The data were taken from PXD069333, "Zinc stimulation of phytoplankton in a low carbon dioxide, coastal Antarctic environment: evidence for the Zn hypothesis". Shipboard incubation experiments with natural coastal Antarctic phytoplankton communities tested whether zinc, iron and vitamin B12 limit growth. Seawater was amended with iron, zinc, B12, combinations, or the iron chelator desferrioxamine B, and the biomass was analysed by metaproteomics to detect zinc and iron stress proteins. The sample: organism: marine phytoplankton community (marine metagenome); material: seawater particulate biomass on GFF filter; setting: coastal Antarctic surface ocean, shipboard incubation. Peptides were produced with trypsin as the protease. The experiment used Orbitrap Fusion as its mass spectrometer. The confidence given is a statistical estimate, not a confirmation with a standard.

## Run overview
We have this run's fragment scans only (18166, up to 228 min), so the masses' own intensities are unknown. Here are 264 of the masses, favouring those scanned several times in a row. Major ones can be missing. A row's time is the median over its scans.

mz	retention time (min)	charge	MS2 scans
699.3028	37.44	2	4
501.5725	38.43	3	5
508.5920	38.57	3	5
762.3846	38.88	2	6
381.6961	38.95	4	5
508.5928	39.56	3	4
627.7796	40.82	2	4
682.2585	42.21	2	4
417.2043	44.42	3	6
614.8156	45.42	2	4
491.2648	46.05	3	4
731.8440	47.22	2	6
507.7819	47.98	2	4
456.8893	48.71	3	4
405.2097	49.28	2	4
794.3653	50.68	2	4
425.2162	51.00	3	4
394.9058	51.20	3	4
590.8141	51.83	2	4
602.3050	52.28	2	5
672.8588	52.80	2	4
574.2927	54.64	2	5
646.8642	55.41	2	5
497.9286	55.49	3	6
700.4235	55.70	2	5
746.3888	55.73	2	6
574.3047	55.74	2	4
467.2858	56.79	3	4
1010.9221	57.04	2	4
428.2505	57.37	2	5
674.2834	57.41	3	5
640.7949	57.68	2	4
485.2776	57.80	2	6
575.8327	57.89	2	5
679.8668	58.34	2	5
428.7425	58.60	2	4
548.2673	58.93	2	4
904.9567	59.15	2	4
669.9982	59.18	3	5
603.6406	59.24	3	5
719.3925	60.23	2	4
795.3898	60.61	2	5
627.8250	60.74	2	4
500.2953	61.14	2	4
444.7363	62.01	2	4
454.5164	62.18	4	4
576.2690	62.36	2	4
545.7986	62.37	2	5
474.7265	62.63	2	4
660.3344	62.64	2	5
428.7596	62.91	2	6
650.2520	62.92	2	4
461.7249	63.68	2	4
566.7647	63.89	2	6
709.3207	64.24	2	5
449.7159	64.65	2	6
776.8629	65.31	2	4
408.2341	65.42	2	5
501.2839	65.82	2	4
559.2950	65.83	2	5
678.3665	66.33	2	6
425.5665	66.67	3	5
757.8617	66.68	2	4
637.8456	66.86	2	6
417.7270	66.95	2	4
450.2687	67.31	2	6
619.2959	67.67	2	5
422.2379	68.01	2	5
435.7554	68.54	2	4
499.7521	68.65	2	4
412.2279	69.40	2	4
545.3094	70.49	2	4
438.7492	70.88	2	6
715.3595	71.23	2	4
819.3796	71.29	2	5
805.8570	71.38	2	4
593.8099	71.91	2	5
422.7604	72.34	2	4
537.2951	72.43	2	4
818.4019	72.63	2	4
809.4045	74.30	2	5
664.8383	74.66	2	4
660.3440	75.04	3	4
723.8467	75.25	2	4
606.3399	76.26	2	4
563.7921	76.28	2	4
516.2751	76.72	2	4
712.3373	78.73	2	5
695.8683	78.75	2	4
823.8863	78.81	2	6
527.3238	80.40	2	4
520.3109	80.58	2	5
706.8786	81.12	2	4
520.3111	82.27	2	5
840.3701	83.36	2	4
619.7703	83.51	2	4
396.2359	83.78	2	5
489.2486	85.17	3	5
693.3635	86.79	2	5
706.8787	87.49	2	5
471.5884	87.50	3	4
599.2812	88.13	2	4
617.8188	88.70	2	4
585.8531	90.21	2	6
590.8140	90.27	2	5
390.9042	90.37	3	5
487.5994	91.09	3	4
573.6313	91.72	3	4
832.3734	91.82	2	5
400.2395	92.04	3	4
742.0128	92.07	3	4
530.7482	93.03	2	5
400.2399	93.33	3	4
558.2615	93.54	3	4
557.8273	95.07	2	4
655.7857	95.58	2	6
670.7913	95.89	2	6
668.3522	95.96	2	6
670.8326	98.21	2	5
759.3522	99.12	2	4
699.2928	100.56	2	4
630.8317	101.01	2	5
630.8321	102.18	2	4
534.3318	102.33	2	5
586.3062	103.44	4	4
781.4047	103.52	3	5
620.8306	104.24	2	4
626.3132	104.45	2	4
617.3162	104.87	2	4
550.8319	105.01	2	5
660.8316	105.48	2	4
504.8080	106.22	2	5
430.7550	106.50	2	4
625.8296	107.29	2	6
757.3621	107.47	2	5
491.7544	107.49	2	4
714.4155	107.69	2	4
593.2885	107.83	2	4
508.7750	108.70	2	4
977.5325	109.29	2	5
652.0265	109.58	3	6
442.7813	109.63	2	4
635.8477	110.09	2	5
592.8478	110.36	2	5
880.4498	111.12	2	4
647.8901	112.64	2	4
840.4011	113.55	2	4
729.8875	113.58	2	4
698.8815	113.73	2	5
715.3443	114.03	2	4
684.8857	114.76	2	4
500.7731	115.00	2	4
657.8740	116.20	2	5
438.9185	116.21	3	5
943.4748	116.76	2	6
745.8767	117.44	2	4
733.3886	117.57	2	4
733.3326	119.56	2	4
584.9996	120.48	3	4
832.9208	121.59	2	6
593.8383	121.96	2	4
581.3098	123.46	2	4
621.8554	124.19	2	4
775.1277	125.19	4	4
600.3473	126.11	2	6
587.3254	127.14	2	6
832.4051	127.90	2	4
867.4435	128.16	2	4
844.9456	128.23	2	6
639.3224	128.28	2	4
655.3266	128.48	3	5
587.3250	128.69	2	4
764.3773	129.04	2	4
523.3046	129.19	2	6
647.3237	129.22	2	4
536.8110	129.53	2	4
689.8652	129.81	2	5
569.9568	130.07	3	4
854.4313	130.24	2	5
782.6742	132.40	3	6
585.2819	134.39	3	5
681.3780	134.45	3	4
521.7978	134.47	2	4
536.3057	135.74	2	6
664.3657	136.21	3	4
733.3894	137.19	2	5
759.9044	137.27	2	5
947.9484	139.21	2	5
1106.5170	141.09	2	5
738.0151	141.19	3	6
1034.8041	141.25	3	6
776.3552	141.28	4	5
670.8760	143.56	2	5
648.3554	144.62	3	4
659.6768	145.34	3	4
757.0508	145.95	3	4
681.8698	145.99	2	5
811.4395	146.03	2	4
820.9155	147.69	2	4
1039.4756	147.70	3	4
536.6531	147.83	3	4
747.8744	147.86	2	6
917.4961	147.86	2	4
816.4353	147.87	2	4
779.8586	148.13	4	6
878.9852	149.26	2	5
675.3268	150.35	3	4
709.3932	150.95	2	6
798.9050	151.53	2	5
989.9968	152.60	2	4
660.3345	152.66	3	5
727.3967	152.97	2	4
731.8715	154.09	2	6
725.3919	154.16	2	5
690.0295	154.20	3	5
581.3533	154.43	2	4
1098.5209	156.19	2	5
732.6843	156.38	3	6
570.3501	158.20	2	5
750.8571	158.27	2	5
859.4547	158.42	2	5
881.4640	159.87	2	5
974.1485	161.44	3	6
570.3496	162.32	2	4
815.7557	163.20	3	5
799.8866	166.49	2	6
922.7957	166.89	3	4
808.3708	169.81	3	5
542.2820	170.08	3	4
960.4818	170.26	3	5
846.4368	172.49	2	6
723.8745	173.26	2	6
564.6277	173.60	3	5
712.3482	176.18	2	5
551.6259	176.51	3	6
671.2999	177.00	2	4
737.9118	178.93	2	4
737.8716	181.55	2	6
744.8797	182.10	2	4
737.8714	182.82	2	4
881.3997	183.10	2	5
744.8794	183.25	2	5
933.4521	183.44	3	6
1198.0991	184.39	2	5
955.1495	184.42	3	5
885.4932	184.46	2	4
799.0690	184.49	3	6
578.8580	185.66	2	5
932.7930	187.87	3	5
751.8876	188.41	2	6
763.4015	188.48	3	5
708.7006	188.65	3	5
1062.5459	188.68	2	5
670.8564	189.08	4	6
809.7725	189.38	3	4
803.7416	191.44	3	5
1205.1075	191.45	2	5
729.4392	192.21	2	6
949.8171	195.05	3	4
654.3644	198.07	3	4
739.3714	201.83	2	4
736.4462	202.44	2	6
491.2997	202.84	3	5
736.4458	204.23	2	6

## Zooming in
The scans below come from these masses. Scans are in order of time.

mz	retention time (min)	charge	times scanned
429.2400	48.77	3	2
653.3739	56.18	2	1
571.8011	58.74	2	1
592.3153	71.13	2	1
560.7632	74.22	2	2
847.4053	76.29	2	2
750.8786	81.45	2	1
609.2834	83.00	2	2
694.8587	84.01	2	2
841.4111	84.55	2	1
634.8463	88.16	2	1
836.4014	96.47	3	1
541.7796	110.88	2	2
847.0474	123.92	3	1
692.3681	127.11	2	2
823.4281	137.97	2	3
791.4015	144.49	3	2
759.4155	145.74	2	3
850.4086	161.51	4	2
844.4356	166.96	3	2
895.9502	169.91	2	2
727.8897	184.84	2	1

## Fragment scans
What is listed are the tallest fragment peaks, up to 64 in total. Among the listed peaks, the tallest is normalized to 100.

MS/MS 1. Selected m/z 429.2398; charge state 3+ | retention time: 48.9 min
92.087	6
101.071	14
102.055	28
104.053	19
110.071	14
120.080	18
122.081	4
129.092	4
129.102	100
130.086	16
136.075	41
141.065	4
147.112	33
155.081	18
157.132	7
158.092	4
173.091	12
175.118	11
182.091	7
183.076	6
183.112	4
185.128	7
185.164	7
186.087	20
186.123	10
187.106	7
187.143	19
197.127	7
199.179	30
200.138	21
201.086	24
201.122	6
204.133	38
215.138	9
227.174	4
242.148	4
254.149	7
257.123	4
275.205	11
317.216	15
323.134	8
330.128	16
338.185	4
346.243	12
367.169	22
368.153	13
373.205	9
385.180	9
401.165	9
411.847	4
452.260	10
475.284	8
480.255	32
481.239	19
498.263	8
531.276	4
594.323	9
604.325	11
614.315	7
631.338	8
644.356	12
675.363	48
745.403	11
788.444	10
Rank 1: QAANIIAEEAKK
Confidence: 0.99
Labelled peaks: y1-H2O (129.102), y6 (675.363), y1 (147.112), b5-H2O (480.255), imm(E) (102.055), b4-H2O (367.169), b5-NH3 (481.239), internal-AEE (330.128), y1-NH3 (130.086), a1 (101.071), b4-NH3 (368.153), y3 (346.243), y2 (275.205), y5 (604.325), y7 (788.444), b4 (385.180), b6-NH3 (594.323), internal-AEEA (401.165), b5 (498.263), y4 (475.284), b2-H2O (182.091), b2-NH3 (183.076), internal-AAN (257.123), y6²⁺ (338.185)

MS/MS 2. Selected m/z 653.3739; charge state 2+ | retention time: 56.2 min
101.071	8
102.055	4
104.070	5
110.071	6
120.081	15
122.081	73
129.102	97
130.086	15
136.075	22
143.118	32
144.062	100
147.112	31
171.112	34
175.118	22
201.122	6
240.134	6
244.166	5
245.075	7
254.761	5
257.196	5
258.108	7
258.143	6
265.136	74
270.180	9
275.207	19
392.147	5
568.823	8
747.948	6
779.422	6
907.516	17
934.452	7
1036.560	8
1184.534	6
Rank 1: GLVEKDEFIKK
Confidence: 0.99
Labelled peaks: y1-H2O (129.102), b2 (171.112), a2 (143.118), y1 (147.112), y2 (275.207), y7 (907.516), imm(F) (120.081), y1-NH3 (130.086), b3 (270.180), y8 (1036.560), y6 (779.422), internal-DEF (392.147), y2-H2O (257.196), imm(E) (102.055)

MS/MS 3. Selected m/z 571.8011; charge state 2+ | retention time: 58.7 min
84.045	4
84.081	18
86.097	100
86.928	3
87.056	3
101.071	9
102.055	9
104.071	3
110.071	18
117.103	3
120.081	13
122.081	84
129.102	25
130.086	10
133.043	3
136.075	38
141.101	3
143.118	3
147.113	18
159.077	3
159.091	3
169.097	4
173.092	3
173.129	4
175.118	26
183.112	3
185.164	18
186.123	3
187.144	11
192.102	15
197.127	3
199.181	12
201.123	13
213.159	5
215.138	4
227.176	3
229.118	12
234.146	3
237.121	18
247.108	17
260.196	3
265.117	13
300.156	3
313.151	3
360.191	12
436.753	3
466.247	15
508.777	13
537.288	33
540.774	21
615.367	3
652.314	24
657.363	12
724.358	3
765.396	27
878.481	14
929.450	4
Rank 1: YTIIDAPGHR
Confidence: 0.99
Labelled peaks: imm(L/I) (86.097), imm(Y) (136.075), y5 (537.288), y7 (765.396), y1 (175.118), y6 (652.314), a2 (237.121), imm(H) (110.071), b2-H2O (247.108), y4 (466.247), y8 (878.481), b2 (265.117), internal-ID-CO (201.123), b3-H2O (360.191), internal-ID (229.118), internal-II-CO (199.181), internal-TI-CO (187.144), internal-TI (215.138), internal-AP (169.097), internal-IDA (300.156), internal-II (227.176), internal-AP-CO (141.101), internal-TI-H2O (197.127)

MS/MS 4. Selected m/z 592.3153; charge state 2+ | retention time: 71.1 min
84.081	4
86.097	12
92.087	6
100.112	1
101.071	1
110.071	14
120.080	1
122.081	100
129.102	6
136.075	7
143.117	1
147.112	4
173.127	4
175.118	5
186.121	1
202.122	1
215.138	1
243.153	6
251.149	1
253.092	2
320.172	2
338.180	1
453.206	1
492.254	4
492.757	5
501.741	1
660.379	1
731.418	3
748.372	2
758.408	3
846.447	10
Rank 1: SLHDALC[Propionamide]VVR
Confidence: 0.60
Labelled peaks: imm(H) (110.071), imm(L/I) (86.097), y7 (846.447), y1 (175.118), y8²⁺ 13C (492.757), y8²⁺ (492.254), a2 (173.127), y6 (731.418), b3-H2O (320.172), y5 (660.379), b3 (338.180), b4 (453.206)

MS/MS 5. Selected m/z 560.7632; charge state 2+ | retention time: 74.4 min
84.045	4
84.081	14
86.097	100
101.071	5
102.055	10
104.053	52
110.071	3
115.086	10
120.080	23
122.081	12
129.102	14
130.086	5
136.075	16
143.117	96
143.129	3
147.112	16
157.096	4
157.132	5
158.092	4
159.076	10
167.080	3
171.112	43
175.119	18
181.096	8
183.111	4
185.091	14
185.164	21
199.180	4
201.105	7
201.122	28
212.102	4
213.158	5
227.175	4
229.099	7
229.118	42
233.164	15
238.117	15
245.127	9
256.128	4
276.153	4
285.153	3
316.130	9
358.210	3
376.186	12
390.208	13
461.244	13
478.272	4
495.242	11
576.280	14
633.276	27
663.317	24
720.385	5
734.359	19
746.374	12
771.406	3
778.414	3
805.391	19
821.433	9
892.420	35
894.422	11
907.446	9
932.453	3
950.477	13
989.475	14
Rank 1: MPSAASWGTGR
Confidence: 0.99
Labelled peaks: imm(M) (104.053), y9 (892.420), y6 (663.317), y8 (805.391), y7 (734.359), y1 (175.119), internal-PSA-H2O (238.117), y5 (576.280), y10 (989.475), y4 (390.208), y10²⁺ (495.242), b3 (316.130), b2 (229.099), a2 (201.105), internal-PSA (256.128), y1-NH3 (158.092)

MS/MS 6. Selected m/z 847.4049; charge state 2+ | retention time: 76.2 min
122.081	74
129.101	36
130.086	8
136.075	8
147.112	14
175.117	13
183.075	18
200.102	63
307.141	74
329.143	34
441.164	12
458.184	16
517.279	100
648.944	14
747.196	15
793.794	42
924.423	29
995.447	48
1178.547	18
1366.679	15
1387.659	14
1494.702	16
Rank 1: AQEELKADYEPLC[Carbamidomethyl]K
Confidence: 0.99
Labelled peaks: y4 (517.279), y2 (307.141), b2 (200.102), y8 (995.447), y1-H2O (129.101), b3 (329.143), b2-NH3 (183.075), y12 (1494.702), b4 (458.184), b12 (1387.659), y1 (147.112), b4-NH3 (441.164), y1-NH3 (130.086), imm(Y) (136.075)

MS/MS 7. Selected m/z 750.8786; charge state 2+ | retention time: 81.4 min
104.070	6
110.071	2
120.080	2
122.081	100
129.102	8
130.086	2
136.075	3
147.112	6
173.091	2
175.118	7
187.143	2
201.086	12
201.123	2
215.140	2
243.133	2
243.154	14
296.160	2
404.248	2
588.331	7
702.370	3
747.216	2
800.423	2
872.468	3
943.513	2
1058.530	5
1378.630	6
Rank 1: EALEDAGLNPSGTVK
Confidence: 0.99
Labelled peaks: b2 (201.086), y1-H2O (129.102), y6 (588.331), y1 (147.112), y11 (1058.530), y9 (872.468), y7 (702.370), y10 (943.513), a2 (173.091), y1-NH3 (130.086), y4 (404.248), b3-H2O (296.160)

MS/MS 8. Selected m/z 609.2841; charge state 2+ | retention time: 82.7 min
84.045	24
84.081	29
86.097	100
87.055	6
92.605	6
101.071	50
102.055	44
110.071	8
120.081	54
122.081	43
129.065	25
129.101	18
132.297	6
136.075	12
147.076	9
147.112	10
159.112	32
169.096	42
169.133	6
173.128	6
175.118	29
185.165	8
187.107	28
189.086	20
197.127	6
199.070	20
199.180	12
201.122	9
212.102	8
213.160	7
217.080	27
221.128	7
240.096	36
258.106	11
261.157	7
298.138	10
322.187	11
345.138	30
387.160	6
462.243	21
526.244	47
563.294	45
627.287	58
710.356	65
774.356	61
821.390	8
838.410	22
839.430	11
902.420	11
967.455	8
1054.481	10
Rank 1: VSEQFTGM[Oxidation]FR
Confidence: 0.99
Labelled peaks: y6-CH4SO (710.356), y6 (774.356), y5 (627.287), imm(F) (120.081), imm(Q) (101.071), y4 (526.244), y5-CH4SO (563.294), imm(E) (102.055), b2-H2O (169.096), a2 (159.112), internal-SEQ (345.138), y1 (175.118), b2 (187.107), imm(E-H2O) (84.045), y7-CH4SO (838.410), y4-CH4SO (462.243), y7 (902.420), y2 (322.187), b3-H2O (298.138), y8-CH4SO (967.455)

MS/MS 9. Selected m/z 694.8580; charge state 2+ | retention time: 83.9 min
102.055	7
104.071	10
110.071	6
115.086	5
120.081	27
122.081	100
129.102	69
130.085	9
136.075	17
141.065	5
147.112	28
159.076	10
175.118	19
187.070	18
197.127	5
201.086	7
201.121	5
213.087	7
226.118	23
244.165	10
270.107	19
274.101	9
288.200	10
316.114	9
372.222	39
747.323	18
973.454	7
Rank 1: unassigned

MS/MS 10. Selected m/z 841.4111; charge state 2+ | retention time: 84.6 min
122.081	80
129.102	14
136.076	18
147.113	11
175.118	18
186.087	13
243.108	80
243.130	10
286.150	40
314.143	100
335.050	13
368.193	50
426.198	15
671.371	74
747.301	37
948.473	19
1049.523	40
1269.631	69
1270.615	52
Rank 1: GANAVGYTNYPDNVVK
Confidence: 0.90
Labelled peaks: b4 (314.143), b3 (243.108), y6 (671.371), y9 (1049.523), a4 (286.150), y8 (948.473), imm(Y) (136.076), internal-PDNV (426.198), y1-H2O (129.102), internal-AN (186.087), y1 (147.113)

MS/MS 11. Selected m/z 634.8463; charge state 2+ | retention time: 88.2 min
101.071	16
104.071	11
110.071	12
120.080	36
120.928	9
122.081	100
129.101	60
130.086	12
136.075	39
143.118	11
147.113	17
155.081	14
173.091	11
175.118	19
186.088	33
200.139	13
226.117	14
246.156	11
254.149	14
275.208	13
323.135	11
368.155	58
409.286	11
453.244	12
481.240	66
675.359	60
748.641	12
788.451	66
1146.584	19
Against scan 1, this peptide measures about 17.02 Da lighter. Shared peaks include that scan's y1, y2 and y7. Shifted by that mass: that scan's b4 to 368.155, b5 to 481.240.
Rank 1: [Gln->pyro-Glu]-QAANIIAEEAKK
Confidence: 0.90
Labelled peaks: b5 (481.240), y7 (788.451), y1-H2O (129.101), b4 (368.155), internal-AN (186.088), y1 (147.113), imm(Q) (101.071), a2 (155.081), a3 (226.117), y2 (275.208), internal-AK (200.139), y1-NH3 (130.086), a5 (453.244)

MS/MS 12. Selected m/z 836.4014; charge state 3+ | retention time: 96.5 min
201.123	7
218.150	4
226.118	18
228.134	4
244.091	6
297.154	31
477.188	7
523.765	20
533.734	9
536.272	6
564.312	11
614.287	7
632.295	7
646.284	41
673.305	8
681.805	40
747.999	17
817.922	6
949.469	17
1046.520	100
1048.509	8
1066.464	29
Rank 1: SVEMHHEALQEAVPGDNVGFNVK
Confidence: 0.60
Labelled peaks: y10 (1046.520), b11²⁺ (646.284), b12²⁺ (681.805), y10²⁺ (523.765), y9 (949.469), y5 (564.312)

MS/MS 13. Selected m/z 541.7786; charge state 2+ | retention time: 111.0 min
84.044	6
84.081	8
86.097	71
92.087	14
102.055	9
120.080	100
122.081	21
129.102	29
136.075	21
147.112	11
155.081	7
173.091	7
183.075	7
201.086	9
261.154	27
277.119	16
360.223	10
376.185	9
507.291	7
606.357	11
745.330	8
Rank 1: EAFEVFVNK
Confidence: 0.99
Labelled peaks: imm(F) (120.080), y1-H2O (129.102), y2 (261.154), internal-FE (277.119), y1 (147.112), y5 (606.357), y3 (360.223), internal-FEV (376.185), b2 (201.086), a1 (102.055), imm(K-NH3) (84.081), b2-H2O (183.075), y4 (507.291), a2 (173.091), imm(E-H2O) (84.044)

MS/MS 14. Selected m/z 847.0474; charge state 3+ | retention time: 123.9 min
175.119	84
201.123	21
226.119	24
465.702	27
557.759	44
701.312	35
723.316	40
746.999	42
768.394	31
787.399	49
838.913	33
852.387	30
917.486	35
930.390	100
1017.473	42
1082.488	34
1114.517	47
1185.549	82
Rank 1: ETHGYVGADIAALC[Carbamidomethyl]TEGAM[Oxidation]QC[Carbamidomethyl]IR
Confidence: 0.60
Labelled peaks: b9 (930.390), y1 (175.119), b12 (1185.549), b11 (1114.517), b11²⁺ (557.759), y9-CH4SO (1017.473), y5 (723.316), b9²⁺ (465.702)

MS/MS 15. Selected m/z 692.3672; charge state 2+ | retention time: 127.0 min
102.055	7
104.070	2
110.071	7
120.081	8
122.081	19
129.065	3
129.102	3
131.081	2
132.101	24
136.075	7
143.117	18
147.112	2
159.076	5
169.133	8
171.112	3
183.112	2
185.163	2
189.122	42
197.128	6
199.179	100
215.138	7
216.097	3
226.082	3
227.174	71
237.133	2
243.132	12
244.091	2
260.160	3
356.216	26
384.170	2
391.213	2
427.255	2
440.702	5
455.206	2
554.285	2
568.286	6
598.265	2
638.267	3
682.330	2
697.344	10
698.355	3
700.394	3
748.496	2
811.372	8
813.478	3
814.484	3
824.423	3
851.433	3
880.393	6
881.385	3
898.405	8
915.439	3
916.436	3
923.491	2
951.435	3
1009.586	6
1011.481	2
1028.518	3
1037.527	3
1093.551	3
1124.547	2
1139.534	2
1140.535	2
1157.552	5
Rank 1: LLELAM[Oxidation]HVNSAGL
Confidence: 0.99
Labelled peaks: a2 (199.179), b2 (227.174), y2 (189.122), b3 (356.216), y1 (132.101), internal-LE (243.132), y9-NH3 (898.405), internal-LE-CO (215.138), imm(H) (110.071), imm(E) (102.055), y11 (1157.552), internal-SA (159.076), b7 (824.423), y9 13C (916.436), y11-CH4SO (1093.551), y3 (260.160), internal-SAG (216.097), internal-AG (129.065), y2-H2O (171.112), y9 (915.439), b9 (1037.527), y10 (1028.518), y9-CH4SO (851.433), internal-HV (237.133), b8 (923.491), internal-SA-CO (131.081), y11-NH3 (1140.535), y11-H2O (1139.534), b10-NH3²⁺ (554.285), y10-NH3 (1011.481), internal-M[Oxidation]HV (384.170), internal-AM[Oxidation]HV (455.206), internal-LELA (427.255)

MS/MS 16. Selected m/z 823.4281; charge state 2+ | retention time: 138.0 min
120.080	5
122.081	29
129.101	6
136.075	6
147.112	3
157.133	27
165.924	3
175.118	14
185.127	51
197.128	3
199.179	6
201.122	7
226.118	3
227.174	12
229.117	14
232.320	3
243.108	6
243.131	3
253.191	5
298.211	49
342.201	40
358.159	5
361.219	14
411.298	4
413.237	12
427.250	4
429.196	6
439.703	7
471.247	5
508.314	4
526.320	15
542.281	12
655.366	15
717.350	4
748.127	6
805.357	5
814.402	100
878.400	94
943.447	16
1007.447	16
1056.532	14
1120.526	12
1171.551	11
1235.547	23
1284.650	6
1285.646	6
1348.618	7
Rank 1: none found

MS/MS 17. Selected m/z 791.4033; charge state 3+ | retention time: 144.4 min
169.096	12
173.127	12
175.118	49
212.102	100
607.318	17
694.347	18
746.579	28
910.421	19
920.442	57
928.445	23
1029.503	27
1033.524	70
Rank 1: SVQHVETFTPNVIEPSFGIDR
Confidence: 0.90
Labelled peaks: internal-PN (212.102), y9 (1033.524), y8 (920.442), y1 (175.118), b9 (1029.503), b8 (928.445), y6 (694.347), y5 (607.318), b2-H2O (169.096)

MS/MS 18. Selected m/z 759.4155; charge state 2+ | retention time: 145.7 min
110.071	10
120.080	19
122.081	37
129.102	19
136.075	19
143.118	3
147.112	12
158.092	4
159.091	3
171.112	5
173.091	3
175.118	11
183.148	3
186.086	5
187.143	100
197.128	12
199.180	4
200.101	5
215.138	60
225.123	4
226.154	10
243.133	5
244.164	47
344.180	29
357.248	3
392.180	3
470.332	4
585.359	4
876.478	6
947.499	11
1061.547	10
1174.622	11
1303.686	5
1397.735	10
Rank 1: TLELNAQYDLLPK
Confidence: 0.99
Labelled peaks: a2 (187.143), b2 (215.138), y2 (244.164), b3 (344.180), imm(Y) (136.075), y1-H2O (129.102), y1 (147.112), b2-H2O (197.128), y2-H2O (226.154), y7 (876.478), internal-LE (243.133), internal-AQ (200.101), internal-NA (186.086), y11 (1303.686), y5 (585.359), internal-LE-H2O (225.123), y4 (470.332), internal-NA-CO (158.092), y3 (357.248), internal-YDL (392.180)

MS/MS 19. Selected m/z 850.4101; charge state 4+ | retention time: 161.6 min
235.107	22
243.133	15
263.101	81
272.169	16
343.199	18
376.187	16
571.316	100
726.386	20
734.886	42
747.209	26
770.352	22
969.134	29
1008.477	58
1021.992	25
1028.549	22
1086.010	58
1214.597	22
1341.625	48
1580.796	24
Rank 1: no reliable match

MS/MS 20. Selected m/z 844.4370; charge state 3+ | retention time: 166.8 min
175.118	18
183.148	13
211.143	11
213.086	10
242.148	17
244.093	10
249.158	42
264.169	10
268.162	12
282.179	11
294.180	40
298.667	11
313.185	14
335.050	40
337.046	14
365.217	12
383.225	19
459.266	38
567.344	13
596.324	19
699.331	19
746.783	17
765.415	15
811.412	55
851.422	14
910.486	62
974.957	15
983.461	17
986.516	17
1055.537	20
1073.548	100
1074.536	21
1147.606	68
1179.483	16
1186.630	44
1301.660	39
Rank 1: APLTALGLENSYDIYVNTHGGGLR
Confidence: 0.90
Labelled peaks: y10 (1073.548), y9 (910.486), y8 (811.412), y11 (1186.630), y12 (1301.660), y5 (459.266), y10-H2O (1055.537), y6 (596.324), b4 (383.225), y1 (175.118), internal-ALG (242.148), b6 (567.344), internal-PL-CO (183.148), b4-H2O (365.217), b3 (282.179), y6²⁺ (298.667), internal-PL (211.143), b3-H2O (264.169), internal-EN (244.093)

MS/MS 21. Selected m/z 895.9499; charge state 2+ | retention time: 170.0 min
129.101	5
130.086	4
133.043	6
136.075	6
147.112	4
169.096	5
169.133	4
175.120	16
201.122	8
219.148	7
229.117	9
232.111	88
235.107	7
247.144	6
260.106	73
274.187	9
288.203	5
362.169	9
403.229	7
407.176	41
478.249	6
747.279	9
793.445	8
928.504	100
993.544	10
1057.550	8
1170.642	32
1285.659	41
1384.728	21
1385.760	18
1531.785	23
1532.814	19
Rank 1: C[Carbamidomethyl]VFVDLEPTVIDEVR
Confidence: 0.99
Labelled peaks: y8 (928.504), a2 (232.111), b2 (260.106), b3 (407.176), y11 (1285.659), y10 (1170.642), y13 (1531.785), y12 (1384.728), y1 (175.120), internal-DL (229.117), y2 (274.187), internal-FVD (362.169), y9 (1057.550), internal-TV (201.122), internal-VF-CO (219.148), y3 (403.229), internal-VF (247.144), a1 (133.043)

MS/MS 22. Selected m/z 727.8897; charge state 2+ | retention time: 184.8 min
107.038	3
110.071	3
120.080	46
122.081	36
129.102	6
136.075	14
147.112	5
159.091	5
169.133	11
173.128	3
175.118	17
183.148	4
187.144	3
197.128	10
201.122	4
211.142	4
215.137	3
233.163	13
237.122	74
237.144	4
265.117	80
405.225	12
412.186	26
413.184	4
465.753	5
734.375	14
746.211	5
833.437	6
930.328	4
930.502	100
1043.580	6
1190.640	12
Rank 1: TYFLPVTLDMVR
Confidence: 0.99
Labelled peaks: y8 (930.502), b2 (265.117), a2 (237.122), imm(F) (120.080), b3 (412.186), y1 (175.118), y6 (734.375), imm(Y) (136.075), y3 (405.225), y10 (1190.640), internal-PV-CO (169.133), internal-PV (197.128), y9 (1043.580), y7 (833.437), y8²⁺ (465.753), internal-VT (201.122), internal-LP-CO (183.148), internal-LP (211.142), internal-VT-CO (173.128), internal-TL (215.137), internal-TL-CO (187.144)

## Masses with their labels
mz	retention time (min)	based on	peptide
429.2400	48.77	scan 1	QAANIIAEEAKK
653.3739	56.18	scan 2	GLVEKDEFIKK
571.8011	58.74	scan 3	YTIIDAPGHR
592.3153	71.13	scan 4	SLHDALC[Propionamide]VVR (uncertain)
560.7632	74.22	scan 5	MPSAASWGTGR
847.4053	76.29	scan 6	AQEELKADYEPLC[Carbamidomethyl]K
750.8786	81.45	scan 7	EALEDAGLNPSGTVK
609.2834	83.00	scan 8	VSEQFTGM[Oxidation]FR
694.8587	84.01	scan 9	unknown
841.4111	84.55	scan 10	GANAVGYTNYPDNVVK
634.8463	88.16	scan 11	[Gln->pyro-Glu]-QAANIIAEEAKK
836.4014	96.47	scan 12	SVEMHHEALQEAVPGDNVGFNVK (uncertain)
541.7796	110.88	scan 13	EAFEVFVNK
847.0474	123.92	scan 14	ETHGYVGADIAALC[Carbamidomethyl]TEGAM[Oxidation]QC[Carbamidomethyl]IR (uncertain)
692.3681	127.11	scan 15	LLELAM[Oxidation]HVNSAGL
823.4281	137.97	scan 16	unknown
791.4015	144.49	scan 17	SVQHVETFTPNVIEPSFGIDR
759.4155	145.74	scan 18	TLELNAQYDLLPK
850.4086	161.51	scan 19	unknown
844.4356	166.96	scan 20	APLTALGLENSYDIYVNTHGGGLR
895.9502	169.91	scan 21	C[Carbamidomethyl]VFVDLEPTVIDEVR
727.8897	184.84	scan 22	TYFLPVTLDMVR